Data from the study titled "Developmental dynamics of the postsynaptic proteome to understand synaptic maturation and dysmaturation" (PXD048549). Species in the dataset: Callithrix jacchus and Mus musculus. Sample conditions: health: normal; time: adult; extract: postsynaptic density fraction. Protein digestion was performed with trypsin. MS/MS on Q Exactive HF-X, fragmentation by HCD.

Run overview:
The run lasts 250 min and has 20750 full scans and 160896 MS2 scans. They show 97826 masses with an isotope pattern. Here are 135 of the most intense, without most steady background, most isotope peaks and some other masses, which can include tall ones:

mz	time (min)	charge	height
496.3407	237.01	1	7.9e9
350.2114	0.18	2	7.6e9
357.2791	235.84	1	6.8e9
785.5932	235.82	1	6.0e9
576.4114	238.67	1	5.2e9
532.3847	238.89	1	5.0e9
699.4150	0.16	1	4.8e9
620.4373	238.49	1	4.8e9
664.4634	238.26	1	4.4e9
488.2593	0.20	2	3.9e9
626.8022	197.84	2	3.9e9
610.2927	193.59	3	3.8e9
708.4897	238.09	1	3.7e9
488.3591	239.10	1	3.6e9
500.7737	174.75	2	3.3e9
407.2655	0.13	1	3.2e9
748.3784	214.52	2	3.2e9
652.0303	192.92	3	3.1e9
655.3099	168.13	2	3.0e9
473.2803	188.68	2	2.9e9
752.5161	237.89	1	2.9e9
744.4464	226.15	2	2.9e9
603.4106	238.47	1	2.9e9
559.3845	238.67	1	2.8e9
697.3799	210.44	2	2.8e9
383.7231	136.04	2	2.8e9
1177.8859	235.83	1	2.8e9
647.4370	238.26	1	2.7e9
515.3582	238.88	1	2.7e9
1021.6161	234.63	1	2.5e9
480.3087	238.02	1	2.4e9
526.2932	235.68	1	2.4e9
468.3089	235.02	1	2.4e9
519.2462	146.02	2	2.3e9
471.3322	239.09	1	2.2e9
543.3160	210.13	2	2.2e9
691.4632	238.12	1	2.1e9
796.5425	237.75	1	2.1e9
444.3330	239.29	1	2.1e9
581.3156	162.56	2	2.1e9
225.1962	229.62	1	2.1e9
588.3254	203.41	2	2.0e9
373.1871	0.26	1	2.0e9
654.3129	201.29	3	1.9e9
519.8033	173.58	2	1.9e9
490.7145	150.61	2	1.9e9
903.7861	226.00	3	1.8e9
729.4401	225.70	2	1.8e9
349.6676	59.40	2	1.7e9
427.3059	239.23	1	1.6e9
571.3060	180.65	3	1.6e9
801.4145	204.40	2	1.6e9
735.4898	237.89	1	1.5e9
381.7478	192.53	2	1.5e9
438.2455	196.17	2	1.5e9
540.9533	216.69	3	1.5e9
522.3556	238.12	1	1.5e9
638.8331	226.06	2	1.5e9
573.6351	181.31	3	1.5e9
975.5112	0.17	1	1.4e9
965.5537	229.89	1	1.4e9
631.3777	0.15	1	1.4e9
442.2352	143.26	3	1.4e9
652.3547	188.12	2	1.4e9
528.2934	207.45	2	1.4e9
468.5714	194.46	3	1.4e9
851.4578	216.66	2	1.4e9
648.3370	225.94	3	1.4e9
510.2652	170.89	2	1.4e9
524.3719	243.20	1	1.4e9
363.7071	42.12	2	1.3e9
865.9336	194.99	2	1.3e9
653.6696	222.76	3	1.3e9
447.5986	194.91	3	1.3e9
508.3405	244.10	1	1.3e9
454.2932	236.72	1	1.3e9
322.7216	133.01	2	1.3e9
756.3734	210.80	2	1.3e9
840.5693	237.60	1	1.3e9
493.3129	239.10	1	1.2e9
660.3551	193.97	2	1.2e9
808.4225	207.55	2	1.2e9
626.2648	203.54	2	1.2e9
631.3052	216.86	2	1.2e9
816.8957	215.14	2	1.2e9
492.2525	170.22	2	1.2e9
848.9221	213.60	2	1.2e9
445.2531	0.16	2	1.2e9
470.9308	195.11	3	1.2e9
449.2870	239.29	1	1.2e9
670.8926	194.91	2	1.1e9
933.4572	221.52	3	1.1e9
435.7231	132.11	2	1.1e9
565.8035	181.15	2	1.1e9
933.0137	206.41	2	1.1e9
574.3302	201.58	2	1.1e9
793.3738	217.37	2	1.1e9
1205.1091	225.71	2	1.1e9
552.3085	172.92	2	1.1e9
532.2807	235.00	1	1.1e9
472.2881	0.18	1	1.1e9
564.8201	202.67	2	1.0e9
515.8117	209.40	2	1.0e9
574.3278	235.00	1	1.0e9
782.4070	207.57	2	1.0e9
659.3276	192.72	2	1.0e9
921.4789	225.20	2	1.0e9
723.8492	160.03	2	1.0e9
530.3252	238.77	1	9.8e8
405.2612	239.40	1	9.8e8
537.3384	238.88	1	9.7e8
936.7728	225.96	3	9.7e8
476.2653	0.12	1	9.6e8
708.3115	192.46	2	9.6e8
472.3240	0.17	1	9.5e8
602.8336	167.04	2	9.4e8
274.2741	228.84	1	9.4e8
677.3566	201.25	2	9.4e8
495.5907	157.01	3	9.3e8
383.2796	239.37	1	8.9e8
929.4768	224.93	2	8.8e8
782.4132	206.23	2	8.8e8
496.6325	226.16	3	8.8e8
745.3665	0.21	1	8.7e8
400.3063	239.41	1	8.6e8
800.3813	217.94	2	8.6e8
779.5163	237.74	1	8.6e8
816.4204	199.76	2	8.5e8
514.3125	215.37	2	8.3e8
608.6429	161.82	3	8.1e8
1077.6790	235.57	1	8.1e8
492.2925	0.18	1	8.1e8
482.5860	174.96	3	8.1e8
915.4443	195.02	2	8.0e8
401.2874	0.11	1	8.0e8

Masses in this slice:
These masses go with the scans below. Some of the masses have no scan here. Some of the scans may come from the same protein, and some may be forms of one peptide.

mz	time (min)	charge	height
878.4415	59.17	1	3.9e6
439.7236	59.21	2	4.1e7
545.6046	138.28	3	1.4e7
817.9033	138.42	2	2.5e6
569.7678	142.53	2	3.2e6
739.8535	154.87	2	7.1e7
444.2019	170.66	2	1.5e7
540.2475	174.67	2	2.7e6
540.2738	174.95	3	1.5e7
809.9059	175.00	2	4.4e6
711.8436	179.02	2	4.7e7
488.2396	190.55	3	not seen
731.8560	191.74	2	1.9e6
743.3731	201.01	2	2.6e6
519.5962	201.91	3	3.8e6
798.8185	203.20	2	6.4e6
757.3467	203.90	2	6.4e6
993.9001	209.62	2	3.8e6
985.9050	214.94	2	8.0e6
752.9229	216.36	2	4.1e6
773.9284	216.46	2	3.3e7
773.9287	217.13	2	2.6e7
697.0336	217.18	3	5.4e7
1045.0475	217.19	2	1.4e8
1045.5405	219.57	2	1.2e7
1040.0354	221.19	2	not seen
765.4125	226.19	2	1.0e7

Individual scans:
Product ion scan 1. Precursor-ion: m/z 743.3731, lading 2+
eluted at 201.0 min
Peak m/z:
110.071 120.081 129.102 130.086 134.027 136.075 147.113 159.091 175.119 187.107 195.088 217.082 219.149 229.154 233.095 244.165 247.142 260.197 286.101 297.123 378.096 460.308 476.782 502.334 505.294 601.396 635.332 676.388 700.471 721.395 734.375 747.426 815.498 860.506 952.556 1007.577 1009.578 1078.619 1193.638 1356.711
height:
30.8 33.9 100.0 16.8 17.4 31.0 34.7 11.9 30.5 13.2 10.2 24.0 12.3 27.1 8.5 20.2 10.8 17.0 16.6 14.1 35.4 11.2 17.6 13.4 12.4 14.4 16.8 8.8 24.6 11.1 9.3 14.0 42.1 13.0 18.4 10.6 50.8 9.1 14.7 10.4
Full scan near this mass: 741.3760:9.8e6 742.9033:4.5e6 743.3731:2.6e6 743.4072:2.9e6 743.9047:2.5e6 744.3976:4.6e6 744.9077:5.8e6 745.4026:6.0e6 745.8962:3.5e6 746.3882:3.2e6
Annotated peaks: 175.12 [y1 +R], 502.33 [y4 +TLL], 700.47 [y6 +VV], 815.50 [y7 +D], 952.56 [y8 +H], 476.78 [y8 2+], 1009.58 [y9 +G], 505.29 [y9 2+], 635.33 [y11 2+ +C[Carboxymethyl]V], 217.08 [b2 +TD], 378.10 [b3 +C[Carboxymethyl]], 195.09 [int GH], 110.07 [H immonium]
Best hit: TDC[Carboxymethyl]VGHDVVTLLR
Chance of being right: 0.99

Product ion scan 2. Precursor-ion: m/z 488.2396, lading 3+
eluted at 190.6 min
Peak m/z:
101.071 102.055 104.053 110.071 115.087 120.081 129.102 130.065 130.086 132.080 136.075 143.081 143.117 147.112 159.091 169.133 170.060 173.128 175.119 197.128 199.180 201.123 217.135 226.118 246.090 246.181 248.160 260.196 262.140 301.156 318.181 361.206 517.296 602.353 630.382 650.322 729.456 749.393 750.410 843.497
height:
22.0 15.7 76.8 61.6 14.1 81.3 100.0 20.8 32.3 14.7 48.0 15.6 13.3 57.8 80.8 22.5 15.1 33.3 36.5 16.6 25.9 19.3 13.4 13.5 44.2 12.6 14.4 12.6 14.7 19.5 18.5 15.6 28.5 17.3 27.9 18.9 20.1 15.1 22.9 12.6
Annotated peaks: 147.11 [y1 +K], 262.14 [y2 +D], 361.21 [y3 +V], 602.35 [y6 +AAV], 143.08 [b2 +AA], 129.10 [y1-H2O], 130.09 [y1-NH3], 115.09 [a2], 101.07 [Q immonium], 104.05 [M immonium]
Best hit: AAQLC[Carboxymethyl]GAGMAAVVDK
Chance of being right: 0.90

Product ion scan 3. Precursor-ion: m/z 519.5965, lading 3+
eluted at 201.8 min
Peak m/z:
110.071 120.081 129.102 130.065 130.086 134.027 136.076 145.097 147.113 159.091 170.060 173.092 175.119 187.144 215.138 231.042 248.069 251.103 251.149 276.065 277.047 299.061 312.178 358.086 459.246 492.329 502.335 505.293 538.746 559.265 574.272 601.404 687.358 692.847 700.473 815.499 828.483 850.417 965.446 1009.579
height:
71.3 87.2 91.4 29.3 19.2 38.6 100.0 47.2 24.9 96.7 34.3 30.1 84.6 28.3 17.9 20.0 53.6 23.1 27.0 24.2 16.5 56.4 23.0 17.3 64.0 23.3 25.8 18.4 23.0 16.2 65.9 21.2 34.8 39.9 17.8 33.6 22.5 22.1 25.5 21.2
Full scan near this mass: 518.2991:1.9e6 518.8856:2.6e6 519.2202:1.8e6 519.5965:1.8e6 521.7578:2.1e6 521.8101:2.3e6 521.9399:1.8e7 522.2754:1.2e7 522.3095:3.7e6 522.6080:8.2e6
Compared with scan 1, the neutral mass is about 71.04 Da heavier. Shared peaks include scan 1's y1, y4, y6, y7, y9 and y9 2+.
Annotated peaks: 175.12 [y1 +R], 502.34 [y4 +TLL], 601.40 [y5 +V], 700.47 [y6 +V], 815.50 [y7 +D], 1009.58 [y9 +GH], 505.29 [y9 2+], 692.85 [y12 2+ +DC[Carboxymethyl]V], 173.09 [b2 +AT], 145.10 [a2], 110.07 [H immonium]
Best hit: ATDC[Carboxymethyl]VGHDVVTLLR
Chance of being right: 0.99

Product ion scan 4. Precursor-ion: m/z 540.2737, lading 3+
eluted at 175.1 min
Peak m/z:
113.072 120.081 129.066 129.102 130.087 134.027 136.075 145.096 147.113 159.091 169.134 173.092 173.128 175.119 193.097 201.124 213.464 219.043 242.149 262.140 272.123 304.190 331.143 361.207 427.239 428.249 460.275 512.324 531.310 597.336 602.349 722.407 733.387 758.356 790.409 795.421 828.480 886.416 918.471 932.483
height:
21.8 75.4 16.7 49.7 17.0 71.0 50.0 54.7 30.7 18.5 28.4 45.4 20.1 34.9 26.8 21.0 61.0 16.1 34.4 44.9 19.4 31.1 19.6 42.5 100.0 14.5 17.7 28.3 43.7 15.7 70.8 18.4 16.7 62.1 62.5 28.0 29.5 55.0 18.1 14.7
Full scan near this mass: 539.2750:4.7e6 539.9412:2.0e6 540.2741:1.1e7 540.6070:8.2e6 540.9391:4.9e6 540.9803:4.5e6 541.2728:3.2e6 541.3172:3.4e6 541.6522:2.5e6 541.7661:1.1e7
Relative to scan 2, this peptide measures about 156.10 Da heavier. The peaks in common include scan 2's y1, y2, y3 and y6.
Annotated peaks: 147.11 [y1 +K], 262.14 [y2 +D], 361.21 [y3 +V], 460.28 [y4 +V], 531.31 [y5 +A], 602.35 [y6 +A], 733.39 [y7 +M], 790.41 [y8 +G], 918.47 [y10 +GA], 427.24 [b4], 758.36 [b7 +LC[Carboxymethyl]G], 886.42 [b9 +AG], 129.10 [y1-H2O], 130.09 [y1-NH3], 129.07 [int GA], 219.04 [int C[Carboxymethyl]G], 242.15 [int QL], 331.14 [int AGMA]
Best hit: RAAQLC[Carboxymethyl]GAGMAAVVDK
Chance of being right: 0.99

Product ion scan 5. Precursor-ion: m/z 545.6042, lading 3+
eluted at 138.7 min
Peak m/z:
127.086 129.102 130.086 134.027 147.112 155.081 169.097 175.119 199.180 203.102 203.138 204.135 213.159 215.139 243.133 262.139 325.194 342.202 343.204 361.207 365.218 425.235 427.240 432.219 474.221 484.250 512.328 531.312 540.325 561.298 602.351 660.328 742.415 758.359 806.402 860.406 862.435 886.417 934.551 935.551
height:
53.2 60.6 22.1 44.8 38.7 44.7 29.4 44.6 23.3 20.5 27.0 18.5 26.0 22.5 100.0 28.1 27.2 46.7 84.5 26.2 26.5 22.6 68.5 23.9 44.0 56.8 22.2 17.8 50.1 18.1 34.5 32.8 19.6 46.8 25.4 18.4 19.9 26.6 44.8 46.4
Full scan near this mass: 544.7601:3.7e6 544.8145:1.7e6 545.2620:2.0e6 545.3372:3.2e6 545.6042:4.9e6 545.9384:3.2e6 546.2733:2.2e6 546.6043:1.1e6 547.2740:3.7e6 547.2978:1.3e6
Compared with scan 4, the neutral mass is about 15.99 Da heavier. Recurring here: that scan's b4, b7, b9, y1, y2, y3, y5 and y6. Moved by the same mass: that scan's y8 to 806.40.
Annotated peaks: 147.11 [y1 +K], 262.14 [y2 +D], 361.21 [y3 +V], 531.31 [y5 +AV], 602.35 [y6 +A], 806.40 [y8 +GM[Oxidation]], 427.24 [b4], 540.33 [b5 +L], 758.36 [b7 +C[Carboxymethyl]G], 886.42 [b9 +AG], 129.10 [y1-H2O], 130.09 [y1-NH3], 512.33 [a5]
Best hit: RAAQLC[Carboxymethyl]GAGM[Oxidation]AAVVDK
Chance of being right: 0.99

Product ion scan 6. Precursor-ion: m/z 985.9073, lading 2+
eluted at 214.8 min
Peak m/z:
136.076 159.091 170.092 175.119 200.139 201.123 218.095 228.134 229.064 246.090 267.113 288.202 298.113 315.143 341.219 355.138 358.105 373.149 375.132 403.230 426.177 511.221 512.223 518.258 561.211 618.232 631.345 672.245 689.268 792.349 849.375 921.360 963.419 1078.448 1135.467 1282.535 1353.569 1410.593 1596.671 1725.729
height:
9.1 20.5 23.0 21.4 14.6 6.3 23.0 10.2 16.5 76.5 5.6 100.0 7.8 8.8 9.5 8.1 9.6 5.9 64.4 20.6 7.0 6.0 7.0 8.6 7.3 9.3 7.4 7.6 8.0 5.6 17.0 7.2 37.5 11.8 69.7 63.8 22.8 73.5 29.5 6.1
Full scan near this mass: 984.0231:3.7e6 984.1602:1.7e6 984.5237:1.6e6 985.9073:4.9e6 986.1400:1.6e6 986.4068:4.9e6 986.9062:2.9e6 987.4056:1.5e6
Annotated peaks: 175.12 [y1 +R], 288.20 [y2 +I], 403.23 [y3 +D], 518.26 [y4 +D], 631.35 [y5 +L], 792.35 [y6 +C[Carboxymethyl]], 849.38 [y7 +G], 963.42 [y8 +N], 1078.45 [y9 +D], 1135.47 [y10 +G], 1282.54 [y11 +F], 1353.57 [y12 +A], 1410.59 [y13 +G], 1596.67 [y14 +W], 1725.73 [y15 +E], 246.09 [b2 +NM], 375.13 [b3 +E], 561.21 [b4 +W], 618.23 [b5 +G], 689.27 [b6 +A], 229.06 [b2-NH3], 358.11 [b3-NH3], 672.25 [b6-NH3], 218.10 [a2], 315.14 [int WGA], 355.14 [int EWG-H2O], 373.15 [int EWG], 159.09 [W immonium]
Best hit: NMEWGAFGDNGC[Carboxymethyl]LDDIR
Chance of being right: 0.85
Could also be: NMEWGAFGDNGC[Carboxymethyl]LDDLR (0.15)
The sequence fits with Ile and with Leu.

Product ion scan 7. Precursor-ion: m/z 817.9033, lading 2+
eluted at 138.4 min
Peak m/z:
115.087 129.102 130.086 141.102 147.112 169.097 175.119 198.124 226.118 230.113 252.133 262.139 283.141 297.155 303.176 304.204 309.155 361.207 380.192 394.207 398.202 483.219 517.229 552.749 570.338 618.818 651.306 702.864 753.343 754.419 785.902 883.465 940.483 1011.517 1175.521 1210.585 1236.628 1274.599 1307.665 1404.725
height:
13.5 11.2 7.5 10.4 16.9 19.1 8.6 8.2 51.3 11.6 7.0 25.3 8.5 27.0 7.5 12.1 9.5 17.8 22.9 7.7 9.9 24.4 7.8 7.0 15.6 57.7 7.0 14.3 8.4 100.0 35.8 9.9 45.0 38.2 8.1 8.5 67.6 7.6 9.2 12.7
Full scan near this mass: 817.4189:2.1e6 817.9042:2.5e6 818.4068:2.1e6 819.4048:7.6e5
The same neutral mass as scan 5, in a different charge state and at about the same time. Recurring here: scan 5's y1, y2 and y3.
Annotated peaks: 147.11 [y1 +K], 262.14 [y2 +D], 361.21 [y3 +V], 517.23 [b10 2+], 552.75 [b11 2+ +A], 1175.52 [b12 +A], 1274.60 [b13 +V], 129.10 [y1-H2O], 130.09 [y1-NH3], 785.90 [parent-CH4SO 2+]
Best hit: RAAQLC[Carboxymethyl]GAGM[Oxidation]AAVVDK
Chance of being right: 0.90

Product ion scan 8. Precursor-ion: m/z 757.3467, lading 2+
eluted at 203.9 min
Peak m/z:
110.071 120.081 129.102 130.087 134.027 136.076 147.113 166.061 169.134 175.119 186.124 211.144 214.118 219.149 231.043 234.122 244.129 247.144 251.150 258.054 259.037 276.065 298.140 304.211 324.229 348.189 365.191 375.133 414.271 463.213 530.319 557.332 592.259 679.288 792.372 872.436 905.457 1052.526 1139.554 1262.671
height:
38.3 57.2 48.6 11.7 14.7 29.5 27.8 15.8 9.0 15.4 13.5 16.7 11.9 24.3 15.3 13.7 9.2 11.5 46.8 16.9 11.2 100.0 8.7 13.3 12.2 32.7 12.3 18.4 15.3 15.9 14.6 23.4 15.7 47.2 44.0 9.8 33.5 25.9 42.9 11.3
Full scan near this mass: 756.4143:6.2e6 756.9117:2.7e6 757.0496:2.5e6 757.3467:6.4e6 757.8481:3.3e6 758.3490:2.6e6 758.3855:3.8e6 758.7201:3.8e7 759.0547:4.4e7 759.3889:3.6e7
Annotated peaks: 147.11 [y1 +K], 348.19 [y4 +GSG], 463.21 [y5 +D], 592.26 [y6 +E], 679.29 [y7 +S], 792.37 [y8 +L], 905.46 [y9 +L], 1052.53 [y10 +F], 1139.55 [y11 +S], 276.07 [b2 +C[Carboxymethyl]N], 375.13 [b3 +V], 129.10 [y1-H2O], 130.09 [y1-NH3], 186.12 [y2-H2O], 258.05 [b2-H2O], 259.04 [b2-NH3], 134.03 [a1], 214.12 [int NV], 120.08 [F immonium]
Best hit: C[Carboxymethyl]NVSFLLSEDGSGK
Chance of being right: 0.99

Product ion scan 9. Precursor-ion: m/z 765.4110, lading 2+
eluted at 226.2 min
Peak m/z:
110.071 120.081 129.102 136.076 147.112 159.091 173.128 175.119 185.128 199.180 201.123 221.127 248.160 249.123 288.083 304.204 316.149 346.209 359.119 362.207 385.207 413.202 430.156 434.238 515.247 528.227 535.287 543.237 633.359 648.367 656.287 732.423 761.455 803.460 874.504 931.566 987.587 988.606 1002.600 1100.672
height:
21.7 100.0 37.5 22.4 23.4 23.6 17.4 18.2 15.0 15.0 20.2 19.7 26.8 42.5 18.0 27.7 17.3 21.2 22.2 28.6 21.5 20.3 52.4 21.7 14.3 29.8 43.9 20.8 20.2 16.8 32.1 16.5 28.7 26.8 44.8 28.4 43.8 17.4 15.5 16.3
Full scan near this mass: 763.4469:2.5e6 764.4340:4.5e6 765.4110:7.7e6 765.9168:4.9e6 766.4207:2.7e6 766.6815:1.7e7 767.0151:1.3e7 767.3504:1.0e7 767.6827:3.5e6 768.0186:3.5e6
Annotated peaks: 147.11 [y1 +K], 248.16 [y2 +T], 434.24 [y3 +W], 535.29 [y4 +T], 648.37 [y5 +I], 761.46 [y6 +L], 931.57 [y8 +GI], 1002.60 [y9 +A], 413.20 [b4], 528.23 [b5 +D], 656.29 [b7 +AG], 129.10 [y1-H2O], 385.21 [a4], 316.15 [int SLD], 159.09 [W immonium]
Best hit: [Gln->pyro-Glu]-QTSLDAGILITWTK
Chance of being right: 0.99

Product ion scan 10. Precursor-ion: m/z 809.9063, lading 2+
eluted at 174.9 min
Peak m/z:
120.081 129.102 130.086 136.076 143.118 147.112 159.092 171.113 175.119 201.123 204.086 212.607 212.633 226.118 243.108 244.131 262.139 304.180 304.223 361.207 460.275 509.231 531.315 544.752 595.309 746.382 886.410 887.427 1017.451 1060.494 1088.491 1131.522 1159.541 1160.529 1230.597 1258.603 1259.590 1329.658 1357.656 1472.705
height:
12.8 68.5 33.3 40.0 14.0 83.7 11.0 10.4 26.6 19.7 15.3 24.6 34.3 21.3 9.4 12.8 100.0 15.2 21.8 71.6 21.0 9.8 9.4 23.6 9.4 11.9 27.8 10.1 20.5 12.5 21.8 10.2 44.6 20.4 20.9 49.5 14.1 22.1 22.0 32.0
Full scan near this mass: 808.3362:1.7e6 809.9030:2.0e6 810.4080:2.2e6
The same neutral mass as scan 4, in a different charge state and at about the same time. The peaks in common include scan 4's b9, y1, y2, y3, y4 and y5.
Annotated peaks: 147.11 [y1 +K], 262.14 [y2 +D], 361.21 [y3 +V], 460.28 [y4 +V], 531.32 [y5 +A], 886.41 [b9], 1017.45 [b10 +M], 509.23 [b10 2+], 1088.49 [b11 +A], 544.75 [b11 2+], 1159.54 [b12 +A], 1258.60 [b13 +V], 1357.66 [b14 +V], 1472.71 [b15 +D], 129.10 [y1-H2O], 130.09 [y1-NH3], 244.13 [y2-H2O], 1060.49 [a11], 1230.60 [a13], 143.12 [int AV-CO], 171.11 [int AV]
Best hit: RAAQLC[Carboxymethyl]GAGMAAVVDK
Chance of being right: 0.90

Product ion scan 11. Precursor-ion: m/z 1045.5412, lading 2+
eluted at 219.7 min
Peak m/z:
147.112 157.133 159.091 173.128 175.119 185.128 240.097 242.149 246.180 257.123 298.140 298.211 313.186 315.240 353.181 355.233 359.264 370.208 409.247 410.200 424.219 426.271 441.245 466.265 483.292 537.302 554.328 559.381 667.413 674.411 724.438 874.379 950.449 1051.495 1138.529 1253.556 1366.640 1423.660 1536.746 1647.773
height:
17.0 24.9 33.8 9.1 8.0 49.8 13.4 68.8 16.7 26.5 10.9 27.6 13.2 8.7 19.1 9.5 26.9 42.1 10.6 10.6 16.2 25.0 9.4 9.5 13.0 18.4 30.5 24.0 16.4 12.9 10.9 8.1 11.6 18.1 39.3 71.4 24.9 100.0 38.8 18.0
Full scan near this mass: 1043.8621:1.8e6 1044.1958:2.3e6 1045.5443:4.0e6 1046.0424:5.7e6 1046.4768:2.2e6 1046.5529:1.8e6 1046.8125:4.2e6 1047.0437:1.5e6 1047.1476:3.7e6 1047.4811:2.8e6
Annotated peaks: 147.11 [y1 +K], 246.18 [y2 +V], 359.26 [y3 +L], 559.38 [y5 +SI], 674.41 [y6 +D], 950.45 [y8 +C[Carboxymethyl]D], 1051.50 [y9 +T], 1138.53 [y10 +S], 1253.56 [y11 +N[Deamidated]], 1366.64 [y12 +L], 1423.66 [y13 +G], 1536.75 [y14 +L], 185.13 [b2 +AI], 298.21 [b3 +L], 426.27 [b4 +Q], 554.33 [b5 +Q], 667.41 [b6 +L], 724.44 [b7 +G], 1647.77 [y15-NH3], 409.25 [b4-NH3], 537.30 [b5-NH3], 157.13 [a2], 242.15 [int LQ], 257.12 [int QQ], 355.23 [int ILQ], 370.21 [int LQQ], 483.29 [int ILQQ]
Best hit: AILQQLGLN[Deamidated]STC[Carboxymethyl]DDSILVK
Chance of being right: 0.99

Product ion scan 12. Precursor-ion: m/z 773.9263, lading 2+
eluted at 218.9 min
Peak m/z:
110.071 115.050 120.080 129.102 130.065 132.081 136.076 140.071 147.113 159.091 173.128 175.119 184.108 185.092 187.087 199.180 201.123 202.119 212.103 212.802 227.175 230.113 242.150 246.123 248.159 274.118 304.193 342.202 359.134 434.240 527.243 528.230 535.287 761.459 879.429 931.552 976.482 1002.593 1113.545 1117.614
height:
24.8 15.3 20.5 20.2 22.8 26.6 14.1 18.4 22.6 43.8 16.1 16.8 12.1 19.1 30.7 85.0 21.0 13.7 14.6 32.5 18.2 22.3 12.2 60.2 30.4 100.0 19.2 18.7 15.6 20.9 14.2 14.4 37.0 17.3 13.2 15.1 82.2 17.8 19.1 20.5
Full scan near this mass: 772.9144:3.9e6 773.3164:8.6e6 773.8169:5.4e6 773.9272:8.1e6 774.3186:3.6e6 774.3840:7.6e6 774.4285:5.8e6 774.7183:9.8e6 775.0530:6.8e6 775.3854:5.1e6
Relative to scan 9, the neutral mass is about 17.03 Da heavier. The peaks in common include scan 9's y1, y2, y3, y4, y6, y8 and y9.
Annotated peaks: 147.11 [y1 +K], 248.16 [y2 +T], 434.24 [y3 +W], 535.29 [y4 +T], 761.46 [y6 +LI], 931.55 [y8 +GI], 1002.59 [y9 +A], 1117.61 [y10 +D], 230.11 [b2 +QT], 129.10 [y1-H2O], 212.10 [b2-H2O], 527.24 [b5-H2O], 528.23 [b5-NH3], 202.12 [a2], 242.15 [int AGI], 159.09 [W immonium]
Best hit: QTSLDAGILITWTK
Chance of being right: 0.99

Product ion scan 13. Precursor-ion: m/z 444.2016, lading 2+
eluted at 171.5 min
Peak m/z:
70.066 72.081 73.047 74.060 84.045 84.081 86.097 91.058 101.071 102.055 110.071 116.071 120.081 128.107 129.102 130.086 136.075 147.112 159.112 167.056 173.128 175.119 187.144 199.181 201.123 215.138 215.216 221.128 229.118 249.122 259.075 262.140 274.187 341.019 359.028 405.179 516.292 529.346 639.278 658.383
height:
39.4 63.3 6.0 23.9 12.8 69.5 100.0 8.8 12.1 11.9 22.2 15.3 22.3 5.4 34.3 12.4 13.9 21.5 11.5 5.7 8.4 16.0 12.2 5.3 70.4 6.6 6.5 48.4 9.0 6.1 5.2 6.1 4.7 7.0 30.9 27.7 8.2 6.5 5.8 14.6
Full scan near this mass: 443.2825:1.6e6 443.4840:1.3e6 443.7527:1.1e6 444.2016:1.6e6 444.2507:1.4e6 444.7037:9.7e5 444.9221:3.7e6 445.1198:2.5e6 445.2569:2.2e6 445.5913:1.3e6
Annotated peaks: nothing assigned
Best hit: unknown

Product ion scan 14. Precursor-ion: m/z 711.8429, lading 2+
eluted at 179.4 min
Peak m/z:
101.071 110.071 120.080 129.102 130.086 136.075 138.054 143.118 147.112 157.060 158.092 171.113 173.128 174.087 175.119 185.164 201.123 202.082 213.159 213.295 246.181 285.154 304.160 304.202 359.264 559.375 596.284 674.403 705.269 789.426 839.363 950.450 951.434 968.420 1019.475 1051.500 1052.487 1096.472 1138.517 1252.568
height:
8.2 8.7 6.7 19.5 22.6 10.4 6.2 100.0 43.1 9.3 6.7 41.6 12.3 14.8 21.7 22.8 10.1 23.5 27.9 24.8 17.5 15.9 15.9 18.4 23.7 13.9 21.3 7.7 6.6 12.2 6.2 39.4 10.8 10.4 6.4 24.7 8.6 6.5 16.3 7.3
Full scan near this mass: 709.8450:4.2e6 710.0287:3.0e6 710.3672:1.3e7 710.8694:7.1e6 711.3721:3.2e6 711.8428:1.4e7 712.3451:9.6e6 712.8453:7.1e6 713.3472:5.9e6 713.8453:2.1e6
Compared with scan 11, this peptide measures about 667.40 Da lighter. Shared peaks include that scan's y1, y2, y3, y5, y6, y8, y9 and y10.
Annotated peaks: 147.11 [y1 +K], 246.18 [y2 +V], 359.26 [y3 +L], 559.38 [y5 +SI], 674.40 [y6 +D], 789.43 [y7 +D], 950.45 [y8 +C[Carboxymethyl]], 1051.50 [y9 +T], 1138.52 [y10 +S], 1252.57 [y11 +N], 171.11 [b2 +GL], 285.15 [b3 +N], 129.10 [y1-H2O], 130.09 [y1-NH3], 143.12 [a2], 173.13 [int SI-CO], 174.09 [int NS-CO], 185.16 [int LV-CO], 201.12 [int SI], 202.08 [int NS], 213.16 [int LV]
Best hit: GLNSTC[Carboxymethyl]DDSILVK
Chance of being right: 0.99

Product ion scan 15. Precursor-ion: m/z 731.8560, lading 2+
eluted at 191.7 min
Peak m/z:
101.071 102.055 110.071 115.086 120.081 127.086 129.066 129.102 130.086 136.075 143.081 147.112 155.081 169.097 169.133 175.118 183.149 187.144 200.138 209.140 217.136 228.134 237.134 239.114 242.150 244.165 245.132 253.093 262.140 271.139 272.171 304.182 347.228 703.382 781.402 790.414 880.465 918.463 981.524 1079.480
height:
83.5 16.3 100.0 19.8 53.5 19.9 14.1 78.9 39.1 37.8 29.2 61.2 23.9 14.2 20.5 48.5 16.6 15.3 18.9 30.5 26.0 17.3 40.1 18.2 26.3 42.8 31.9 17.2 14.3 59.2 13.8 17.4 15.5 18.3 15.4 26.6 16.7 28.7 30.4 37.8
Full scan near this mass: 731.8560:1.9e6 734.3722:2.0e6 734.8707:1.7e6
The same neutral mass as scan 2, at another charge. Shared peaks include that scan's b2, y1 and y2.
Annotated peaks: 147.11 [y1 +K], 262.14 [y2 +D], 790.41 [y8], 918.46 [y10 +GA], 1079.48 [y11 +C[Carboxymethyl]], 143.08 [b2 +AA], 271.14 [b3 +Q], 129.10 [y1-H2O], 130.09 [y1-NH3], 115.09 [a2], 242.15 [int AAV], 101.07 [Q immonium]
Best hit: AAQLC[Carboxymethyl]GAGMAAVVDK
Chance of being right: 0.99

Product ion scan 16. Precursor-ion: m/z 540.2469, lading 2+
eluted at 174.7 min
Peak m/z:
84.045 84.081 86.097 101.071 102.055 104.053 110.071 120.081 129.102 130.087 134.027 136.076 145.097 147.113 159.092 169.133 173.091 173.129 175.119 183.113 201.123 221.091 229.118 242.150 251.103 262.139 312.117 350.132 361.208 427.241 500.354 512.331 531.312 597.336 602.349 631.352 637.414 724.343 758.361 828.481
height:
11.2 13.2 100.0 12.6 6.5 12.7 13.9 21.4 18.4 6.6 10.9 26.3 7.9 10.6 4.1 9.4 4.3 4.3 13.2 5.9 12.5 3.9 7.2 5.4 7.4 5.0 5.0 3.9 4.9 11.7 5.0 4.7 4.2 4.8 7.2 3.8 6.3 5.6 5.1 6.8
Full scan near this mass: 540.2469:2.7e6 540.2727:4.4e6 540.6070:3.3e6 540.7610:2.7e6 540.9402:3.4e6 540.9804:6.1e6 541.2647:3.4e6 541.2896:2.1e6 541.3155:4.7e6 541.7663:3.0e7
Relative to scan 2, the neutral mass is about 383.22 Da lighter. Recurring here: that scan's y1, y2, y3 and y6.
Annotated peaks: 147.11 [y1 +K], 262.14 [y2 +D], 361.21 [y3 +V], 531.31 [y5 +AV], 602.35 [y6 +A], 129.10 [y1-H2O], 130.09 [y1-NH3], 134.03 [a1], 84.08 [K-NH3 immonium], 104.05 [M immonium]
Best hit: C[Carboxymethyl]GAGMAAVVDK
Chance of being right: 0.90

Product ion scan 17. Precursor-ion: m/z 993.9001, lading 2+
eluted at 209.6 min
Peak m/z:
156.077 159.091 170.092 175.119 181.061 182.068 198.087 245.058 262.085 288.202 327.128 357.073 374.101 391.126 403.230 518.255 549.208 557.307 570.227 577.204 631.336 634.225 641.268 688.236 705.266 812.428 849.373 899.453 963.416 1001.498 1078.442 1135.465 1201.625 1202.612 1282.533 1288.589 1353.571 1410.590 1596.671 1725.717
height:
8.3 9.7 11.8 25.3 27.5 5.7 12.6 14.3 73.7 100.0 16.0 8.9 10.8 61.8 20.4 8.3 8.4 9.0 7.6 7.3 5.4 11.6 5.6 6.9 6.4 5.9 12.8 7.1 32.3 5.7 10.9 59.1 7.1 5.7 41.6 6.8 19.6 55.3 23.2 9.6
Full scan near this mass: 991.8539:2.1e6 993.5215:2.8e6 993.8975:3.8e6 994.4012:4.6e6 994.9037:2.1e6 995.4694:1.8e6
Relative to scan 6, the neutral mass is about 15.99 Da heavier. The peaks in common include scan 6's y8, y9, y10, y11, y12, y13, y14 and y15. Shifted by that mass: that scan's b3 to 391.13, b4 to 577.20, b5 to 634.23, b6 to 705.27.
Annotated peaks: 175.12 [y1 +R], 288.20 [y2 +I], 403.23 [y3 +D], 518.26 [y4 +D], 631.34 [y5 +L], 849.37 [y7 +GC[Carboxymethyl]], 963.42 [y8 +N], 1078.44 [y9 +D], 1135.47 [y10 +G], 1282.53 [y11 +F], 1353.57 [y12 +A], 1410.59 [y13 +G], 1596.67 [y14 +W], 1725.72 [y15 +E], 262.09 [b2 +NM[Oxidation]], 391.13 [b3 +E], 577.20 [b4 +W], 634.23 [b5 +G], 705.27 [b6 +A], 198.09 [b2-CH4SO], 245.06 [b2-NH3], 327.13 [b3-CH4SO], 374.10 [b3-NH3], 570.23 [b5-CH4SO], 641.27 [b6-CH4SO], 688.24 [b6-NH3], 549.21 [a4], 159.09 [W immonium]
Best hit: NM[Oxidation]EWGAFGDNGC[Carboxymethyl]LDDIR
Chance of being right: 0.85
Could also be: NM[Oxidation]EWGAFGDNGC[Carboxymethyl]LDDLR (0.15)
The sequence fits with Ile and with Leu.

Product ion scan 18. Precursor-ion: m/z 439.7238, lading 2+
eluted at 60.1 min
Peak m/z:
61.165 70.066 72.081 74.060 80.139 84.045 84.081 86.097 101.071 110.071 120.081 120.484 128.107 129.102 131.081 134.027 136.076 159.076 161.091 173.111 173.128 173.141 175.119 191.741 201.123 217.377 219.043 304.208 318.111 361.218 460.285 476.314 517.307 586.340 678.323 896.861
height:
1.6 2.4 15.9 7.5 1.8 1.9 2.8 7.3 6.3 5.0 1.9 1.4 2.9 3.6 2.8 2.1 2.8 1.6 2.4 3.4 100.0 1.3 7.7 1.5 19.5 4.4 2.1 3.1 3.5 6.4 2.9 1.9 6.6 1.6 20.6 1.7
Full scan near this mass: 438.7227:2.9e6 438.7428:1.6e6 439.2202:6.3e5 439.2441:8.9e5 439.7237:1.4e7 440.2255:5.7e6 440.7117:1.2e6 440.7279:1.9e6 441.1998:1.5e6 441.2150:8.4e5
Annotated peaks: 175.12 [y1 +R], 361.22 [y3 +VS], 460.29 [y4 +V], 517.31 [y5 +G], 678.32 [y6 +C[Carboxymethyl]], 201.12 [b2 +TV], 74.06 [a1], 173.13 [a2], 219.04 [int C[Carboxymethyl]G], 318.11 [int VC[Carboxymethyl]G], 72.08 [V immonium]
Best hit: TVC[Carboxymethyl]GVVSR
Chance of being right: 0.99

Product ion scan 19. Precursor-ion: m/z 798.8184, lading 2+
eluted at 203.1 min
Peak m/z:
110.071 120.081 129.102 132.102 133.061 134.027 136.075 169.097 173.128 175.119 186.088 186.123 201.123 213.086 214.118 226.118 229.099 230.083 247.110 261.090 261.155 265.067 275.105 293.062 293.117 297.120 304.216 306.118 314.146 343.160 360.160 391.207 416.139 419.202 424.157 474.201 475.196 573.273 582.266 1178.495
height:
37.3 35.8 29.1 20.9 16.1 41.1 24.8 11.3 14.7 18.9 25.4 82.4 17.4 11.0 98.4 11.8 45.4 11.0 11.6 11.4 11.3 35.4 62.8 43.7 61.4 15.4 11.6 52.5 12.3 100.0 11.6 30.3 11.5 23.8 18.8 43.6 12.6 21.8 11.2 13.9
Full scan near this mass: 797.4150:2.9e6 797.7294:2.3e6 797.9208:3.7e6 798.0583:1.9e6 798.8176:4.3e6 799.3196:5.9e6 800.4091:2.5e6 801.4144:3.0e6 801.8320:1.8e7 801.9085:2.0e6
Annotated peaks: 132.10 [y1 +I], 293.12 [y2 +C[Carboxymethyl]], 424.16 [y3 +M], 214.12 [b2 +NV], 343.16 [b3 +E], 474.20 [b4 +M], 573.27 [b5 +V], 275.11 [y2-H2O], 186.12 [a2], 314.15 [int QGQ], 360.16 [int VEM], 416.14 [int DGDQ]
Best hit: NVEMVDGDQGQMC[Carboxymethyl]I
Chance of being right: 0.99

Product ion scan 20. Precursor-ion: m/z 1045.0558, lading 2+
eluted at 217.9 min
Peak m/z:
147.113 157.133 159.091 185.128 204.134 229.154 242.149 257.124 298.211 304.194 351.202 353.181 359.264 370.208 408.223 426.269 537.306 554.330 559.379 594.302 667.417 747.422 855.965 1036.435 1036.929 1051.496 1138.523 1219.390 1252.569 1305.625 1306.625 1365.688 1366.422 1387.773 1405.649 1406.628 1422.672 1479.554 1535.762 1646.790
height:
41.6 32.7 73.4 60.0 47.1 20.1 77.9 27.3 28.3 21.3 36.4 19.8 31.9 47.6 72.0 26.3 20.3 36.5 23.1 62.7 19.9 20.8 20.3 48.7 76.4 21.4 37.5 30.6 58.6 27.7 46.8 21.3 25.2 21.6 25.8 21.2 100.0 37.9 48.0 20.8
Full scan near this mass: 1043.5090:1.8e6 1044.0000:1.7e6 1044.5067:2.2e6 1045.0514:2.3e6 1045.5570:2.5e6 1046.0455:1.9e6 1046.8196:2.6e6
Relative to scan 11, this peptide measures about 0.97 Da lighter. Shared peaks include scan 11's b4, b5, b6, y1, y3, y5, y9 and y10. Shifted by that mass: that scan's y11 to 1252.57, y13 to 1422.67, y14 to 1535.76.
Annotated peaks: 147.11 [y1 +K], 359.26 [y3 +LV], 559.38 [y5 +SI], 1051.50 [y9], 1138.52 [y10 +S], 1252.57 [y11 +N], 1422.67 [y13 +GL], 1535.76 [y14 +L], 185.13 [b2 +AI], 298.21 [b3 +L], 426.27 [b4 +Q], 554.33 [b5 +Q], 667.42 [b6 +L], 229.15 [y2-NH3], 1405.65 [y13-NH3], 1646.79 [y15-NH3], 537.31 [b5-NH3], 157.13 [a2], 242.15 [int LQ], 257.12 [int QQ], 370.21 [int LQQ]
Best hit: AILQQLGLNSTC[Carboxymethyl]DDSILVK
Chance of being right: 0.90

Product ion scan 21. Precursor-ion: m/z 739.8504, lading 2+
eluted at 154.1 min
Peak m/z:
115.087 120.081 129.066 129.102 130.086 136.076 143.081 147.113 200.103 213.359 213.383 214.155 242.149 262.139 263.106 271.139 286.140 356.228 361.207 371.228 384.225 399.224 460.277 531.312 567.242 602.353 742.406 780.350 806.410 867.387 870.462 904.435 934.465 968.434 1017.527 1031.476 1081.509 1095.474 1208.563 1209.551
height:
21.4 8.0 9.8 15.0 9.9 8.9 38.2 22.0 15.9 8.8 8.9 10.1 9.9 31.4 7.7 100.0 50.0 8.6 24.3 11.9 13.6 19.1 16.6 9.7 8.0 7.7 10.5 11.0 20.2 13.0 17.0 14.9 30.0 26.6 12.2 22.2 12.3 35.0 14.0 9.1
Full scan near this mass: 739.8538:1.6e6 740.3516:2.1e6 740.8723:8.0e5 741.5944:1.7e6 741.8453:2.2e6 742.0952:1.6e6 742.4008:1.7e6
Relative to scan 15, this peptide measures about 15.99 Da heavier. Recurring here: that scan's b2, b3, y1 and y2. Shifted by that mass: that scan's y8 to 806.41, y10 to 934.47, y11 to 1095.47.
Annotated peaks: 147.11 [y1 +K], 262.14 [y2 +D], 361.21 [y3 +V], 460.28 [y4 +V], 531.31 [y5 +A], 602.35 [y6 +A], 806.41 [y8 +GM[Oxidation]], 934.47 [y10 +GA], 1095.47 [y11 +C[Carboxymethyl]], 1208.56 [y12 +L], 143.08 [b2 +AA], 271.14 [b3 +Q], 384.23 [b4 +L], 129.10 [y1-H2O], 130.09 [y1-NH3], 742.41 [y8-CH4SO], 870.46 [y10-CH4SO], 1031.48 [y11-CH4SO], 115.09 [a2], 356.23 [a4], 129.07 [int GA], 200.10 [int AQ], 214.16 [int QL-CO], 242.15 [int QL]
Best hit: AAQLC[Carboxymethyl]GAGM[Oxidation]AAVVDK
Chance of being right: 0.99

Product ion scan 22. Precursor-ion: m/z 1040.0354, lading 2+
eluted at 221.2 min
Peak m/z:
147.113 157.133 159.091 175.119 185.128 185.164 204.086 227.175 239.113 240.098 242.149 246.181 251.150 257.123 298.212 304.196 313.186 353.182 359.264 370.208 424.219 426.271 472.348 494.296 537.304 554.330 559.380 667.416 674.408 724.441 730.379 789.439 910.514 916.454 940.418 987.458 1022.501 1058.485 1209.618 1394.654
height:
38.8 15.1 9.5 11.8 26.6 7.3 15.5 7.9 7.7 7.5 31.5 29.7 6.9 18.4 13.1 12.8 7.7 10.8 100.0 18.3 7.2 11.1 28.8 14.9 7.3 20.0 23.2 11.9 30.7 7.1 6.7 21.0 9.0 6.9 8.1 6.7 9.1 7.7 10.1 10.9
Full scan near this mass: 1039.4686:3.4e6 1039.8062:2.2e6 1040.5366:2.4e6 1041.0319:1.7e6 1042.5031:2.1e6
Relative to scan 20, the neutral mass is about 10.04 Da lighter. Shared peaks include scan 20's b2, b3, b4, b5, b6, y1, y3 and y5.
Annotated peaks: 147.11 [y1 +K], 246.18 [y2 +V], 359.26 [y3 +L], 472.35 [y4 +I], 559.38 [y5 +S], 674.41 [y6 +D], 789.44 [y7 +D], 185.13 [b2 +AI], 298.21 [b3 +L], 426.27 [b4 +Q], 554.33 [b5 +Q], 667.42 [b6 +L], 724.44 [b7 +G], 1394.65 [y13-H2O], 537.30 [b5-NH3], 157.13 [a2], 227.18 [int IL], 242.15 [int LQ], 257.12 [int QQ], 370.21 [int LQQ]
Best hit: AILQQLGLNSTC[Trioxidation]DDSILVK
Chance of being right: 0.90

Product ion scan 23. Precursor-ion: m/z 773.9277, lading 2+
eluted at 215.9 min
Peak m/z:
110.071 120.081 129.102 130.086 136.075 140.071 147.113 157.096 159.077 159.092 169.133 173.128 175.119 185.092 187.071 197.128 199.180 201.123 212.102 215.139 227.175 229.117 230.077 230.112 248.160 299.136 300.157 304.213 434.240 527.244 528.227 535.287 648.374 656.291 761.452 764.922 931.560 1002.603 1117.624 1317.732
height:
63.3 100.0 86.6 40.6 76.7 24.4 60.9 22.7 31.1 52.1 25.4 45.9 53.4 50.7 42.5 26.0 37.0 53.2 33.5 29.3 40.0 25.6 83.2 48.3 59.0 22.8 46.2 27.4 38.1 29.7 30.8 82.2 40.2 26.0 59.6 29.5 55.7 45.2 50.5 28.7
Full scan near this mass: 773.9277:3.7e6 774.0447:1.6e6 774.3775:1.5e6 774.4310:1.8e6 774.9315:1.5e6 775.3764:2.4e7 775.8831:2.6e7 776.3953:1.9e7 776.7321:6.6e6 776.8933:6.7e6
Same precursor as scan 12, but 3 min earlier. The peaks in common include scan 12's y1, y2, y3, y4, y6, y8, y9 and y10.
Annotated peaks: 147.11 [y1 +K], 248.16 [y2 +T], 434.24 [y3 +W], 535.29 [y4 +T], 648.37 [y5 +I], 761.45 [y6 +L], 931.56 [y8 +GI], 1002.60 [y9 +A], 1117.62 [y10 +D], 1317.73 [y12 +SL], 230.11 [b2 +QT], 129.10 [y1-H2O], 130.09 [y1-NH3], 212.10 [b2-H2O], 299.14 [b3-H2O], 527.24 [b5-H2O], 528.23 [b5-NH3], 656.29 [b7-NH3], 764.92 [parent-H2O 2+], 159.08 [int DA-CO], 173.13 [int SL-CO], 187.07 [int DA], 197.13 [int IT-H2O], 199.18 [int IL-CO], 201.12 [int SL], 215.14 [int IT], 227.18 [int IL], 229.12 [int LD], 300.16 [int LDA], 159.09 [W immonium]
Best hit: QTSLDAGILITWTK
Chance of being right: 0.99

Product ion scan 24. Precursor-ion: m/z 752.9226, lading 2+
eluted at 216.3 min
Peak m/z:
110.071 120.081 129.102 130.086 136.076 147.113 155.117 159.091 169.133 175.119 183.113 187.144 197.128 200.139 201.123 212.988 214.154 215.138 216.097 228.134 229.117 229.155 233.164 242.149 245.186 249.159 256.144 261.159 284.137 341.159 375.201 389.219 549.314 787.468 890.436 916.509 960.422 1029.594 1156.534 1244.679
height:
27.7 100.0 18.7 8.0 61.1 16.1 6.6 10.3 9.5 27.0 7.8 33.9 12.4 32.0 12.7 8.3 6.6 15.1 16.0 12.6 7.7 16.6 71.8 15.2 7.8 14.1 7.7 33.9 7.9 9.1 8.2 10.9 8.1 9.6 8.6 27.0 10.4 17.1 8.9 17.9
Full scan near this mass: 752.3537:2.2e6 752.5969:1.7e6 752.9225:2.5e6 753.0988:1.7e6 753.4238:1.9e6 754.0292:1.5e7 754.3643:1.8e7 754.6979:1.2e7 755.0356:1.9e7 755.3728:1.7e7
Annotated peaks: 245.19 [y2 +LL], 787.47 [y7], 916.51 [y8 +E], 1029.59 [y9 +I], 1244.68 [y11 +SQ], 261.16 [b2 +FL], 233.16 [a2], 120.08 [F immonium]
Best hit: FLSQIESDRLALL
Chance of being right: 0.85

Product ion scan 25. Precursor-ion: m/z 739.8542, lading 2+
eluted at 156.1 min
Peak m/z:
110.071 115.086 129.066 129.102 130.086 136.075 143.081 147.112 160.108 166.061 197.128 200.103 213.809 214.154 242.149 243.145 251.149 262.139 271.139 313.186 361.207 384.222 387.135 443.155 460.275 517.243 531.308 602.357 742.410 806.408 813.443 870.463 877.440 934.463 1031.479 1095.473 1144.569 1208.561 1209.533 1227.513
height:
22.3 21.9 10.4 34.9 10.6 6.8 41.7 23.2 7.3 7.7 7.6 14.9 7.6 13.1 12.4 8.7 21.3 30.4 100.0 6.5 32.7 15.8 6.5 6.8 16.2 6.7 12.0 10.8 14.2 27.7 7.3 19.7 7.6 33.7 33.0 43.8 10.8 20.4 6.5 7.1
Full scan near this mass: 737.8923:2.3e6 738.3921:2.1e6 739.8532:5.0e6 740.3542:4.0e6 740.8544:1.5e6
The same precursor as scan 21, but 2 min later. Recurring here: scan 21's y2, y3, y4, y5, y8, y10, y11 and y12.
Annotated peaks: 147.11 [y1 +K], 262.14 [y2 +D], 361.21 [y3 +V], 460.28 [y4 +V], 531.31 [y5 +A], 806.41 [y8 +GM[Oxidation]A], 877.44 [y9 +A], 934.46 [y10 +G], 1095.47 [y11 +C[Carboxymethyl]], 1208.56 [y12 +L], 143.08 [b2 +AA], 271.14 [b3 +Q], 384.22 [b4 +L], 129.10 [y1-H2O], 130.09 [y1-NH3], 742.41 [y8-CH4SO], 813.44 [y9-CH4SO], 870.46 [y10-CH4SO], 1031.48 [y11-CH4SO], 1144.57 [y12-CH4SO], 115.09 [a2], 243.15 [a3], 129.07 [int GA], 200.10 [int AQ], 214.15 [int QL-CO], 242.15 [int QL], 313.19 [int AQL]
Best hit: AAQLC[Carboxymethyl]GAGM[Oxidation]AAVVDK
Chance of being right: 0.99

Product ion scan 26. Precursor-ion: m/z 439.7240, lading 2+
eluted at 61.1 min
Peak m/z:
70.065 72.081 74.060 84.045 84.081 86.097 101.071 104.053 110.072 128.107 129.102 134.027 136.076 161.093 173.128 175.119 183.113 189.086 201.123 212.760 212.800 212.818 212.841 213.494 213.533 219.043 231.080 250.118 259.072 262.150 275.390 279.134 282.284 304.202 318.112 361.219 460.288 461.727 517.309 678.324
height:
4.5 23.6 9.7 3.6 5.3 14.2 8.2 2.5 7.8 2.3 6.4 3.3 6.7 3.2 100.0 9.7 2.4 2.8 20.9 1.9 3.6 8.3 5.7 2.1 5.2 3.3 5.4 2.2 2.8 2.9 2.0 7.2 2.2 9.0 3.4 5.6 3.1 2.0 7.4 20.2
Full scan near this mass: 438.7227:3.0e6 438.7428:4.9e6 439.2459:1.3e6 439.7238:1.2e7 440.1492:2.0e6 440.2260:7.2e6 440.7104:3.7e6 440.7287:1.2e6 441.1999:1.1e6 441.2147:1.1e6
The same precursor as scan 18. Recurring here: scan 18's b2, y1, y3, y4, y5 and y6.
Annotated peaks: 175.12 [y1 +R], 262.15 [y2 +S], 361.22 [y3 +V], 460.29 [y4 +V], 517.31 [y5 +G], 678.32 [y6 +C[Carboxymethyl]], 201.12 [b2 +TV], 183.11 [b2-H2O], 74.06 [a1], 173.13 [a2], 219.04 [int C[Carboxymethyl]G], 318.11 [int VC[Carboxymethyl]G], 72.08 [V immonium]
Best hit: TVC[Carboxymethyl]GVVSR
Chance of being right: 0.99

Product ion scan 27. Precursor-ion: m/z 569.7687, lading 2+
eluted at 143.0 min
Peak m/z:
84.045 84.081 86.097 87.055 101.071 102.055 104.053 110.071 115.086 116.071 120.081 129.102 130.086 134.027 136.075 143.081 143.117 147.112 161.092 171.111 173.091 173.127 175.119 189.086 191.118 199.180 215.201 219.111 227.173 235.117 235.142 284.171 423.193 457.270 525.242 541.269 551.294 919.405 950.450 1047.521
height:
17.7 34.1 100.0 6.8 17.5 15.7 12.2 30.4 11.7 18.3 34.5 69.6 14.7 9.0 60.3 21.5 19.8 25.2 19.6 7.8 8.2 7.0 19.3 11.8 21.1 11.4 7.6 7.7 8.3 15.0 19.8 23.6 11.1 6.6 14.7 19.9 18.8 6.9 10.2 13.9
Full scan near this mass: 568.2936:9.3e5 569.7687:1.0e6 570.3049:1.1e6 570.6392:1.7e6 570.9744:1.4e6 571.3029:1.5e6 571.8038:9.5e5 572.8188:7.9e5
Annotated peaks: 147.11 [y1 +K], 950.45 [y8], 189.09 [b2 +ST], 129.10 [y1-H2O], 130.09 [y1-NH3], 161.09 [a2], 84.08 [K-NH3 immonium], 86.10 [L/I immonium]
Best hit: STC[Carboxymethyl]DDSILVK
Chance of being right: 0.35
Could also be: STC[Carboxymethyl]DDSIIVK (0.05)
The sequence fits with Ile and with Leu.

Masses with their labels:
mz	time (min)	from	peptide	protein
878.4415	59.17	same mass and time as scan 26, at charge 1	TVC[Carboxymethyl]GVVSR	HK1
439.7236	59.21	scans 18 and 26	TVC[Carboxymethyl]GVVSR	HK1
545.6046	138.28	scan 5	RAAQLC[Carboxymethyl]GAGM[Oxidation]AAVVDK	HK1
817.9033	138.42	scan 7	RAAQLC[Carboxymethyl]GAGM[Oxidation]AAVVDK	HK1
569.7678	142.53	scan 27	STC[Carboxymethyl]DDSILVK (only a guess)	HK1 (or a close relative), if the peptide is right
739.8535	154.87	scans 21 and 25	AAQLC[Carboxymethyl]GAGM[Oxidation]AAVVDK	HK1
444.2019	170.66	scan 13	unknown	-
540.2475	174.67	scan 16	C[Carboxymethyl]GAGMAAVVDK	HK1
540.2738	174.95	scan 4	RAAQLC[Carboxymethyl]GAGMAAVVDK	HK1
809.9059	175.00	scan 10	RAAQLC[Carboxymethyl]GAGMAAVVDK	HK1
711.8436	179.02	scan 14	GLNSTC[Carboxymethyl]DDSILVK	HK1
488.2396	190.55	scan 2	AAQLC[Carboxymethyl]GAGMAAVVDK	HK1
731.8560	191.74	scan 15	AAQLC[Carboxymethyl]GAGMAAVVDK	HK1
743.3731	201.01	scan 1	TDC[Carboxymethyl]VGHDVVTLLR	HK1
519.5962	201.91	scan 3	ATDC[Carboxymethyl]VGHDVVTLLR	HK1
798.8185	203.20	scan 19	NVEMVDGDQGQMC[Carboxymethyl]I	HK1
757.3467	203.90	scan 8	C[Carboxymethyl]NVSFLLSEDGSGK	HK1
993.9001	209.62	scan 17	NM[Oxidation]EWGAFGDNGC[Carboxymethyl]LDDIR	HK1 (or a close relative)
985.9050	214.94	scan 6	NMEWGAFGDNGC[Carboxymethyl]LDDIR	HK1 (or a close relative)
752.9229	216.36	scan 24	FLSQIESDRLALL	HK1 (or a close relative)
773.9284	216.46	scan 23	QTSLDAGILITWTK	HK1
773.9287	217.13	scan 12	QTSLDAGILITWTK	HK1
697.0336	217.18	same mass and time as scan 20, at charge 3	AILQQLGLNSTC[Carboxymethyl]DDSILVK	HK1
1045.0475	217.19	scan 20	AILQQLGLNSTC[Carboxymethyl]DDSILVK	HK1
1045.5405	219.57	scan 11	AILQQLGLN[Deamidated]STC[Carboxymethyl]DDSILVK	HK1
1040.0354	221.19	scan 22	AILQQLGLNSTC[Trioxidation]DDSILVK	HK1
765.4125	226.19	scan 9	[Gln->pyro-Glu]-QTSLDAGILITWTK	HK1

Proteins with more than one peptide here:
- Scans 1, 2, 3, 4, 5, 6, 7, 8, 9, 10, 11, 12, 14, 15, 16, 17, 18, 19, 20, 21, 22, 23, 24, 25 and 26: 13 peptides of hexokinase (HK1, F6WZV7). These scans cover residues 608-621, 625-638, 692-722, 786-798, 802-844 and 886-899 of its 917 residues. 2 of the peptides could also come from a close relative. Scan 27 may belong here too.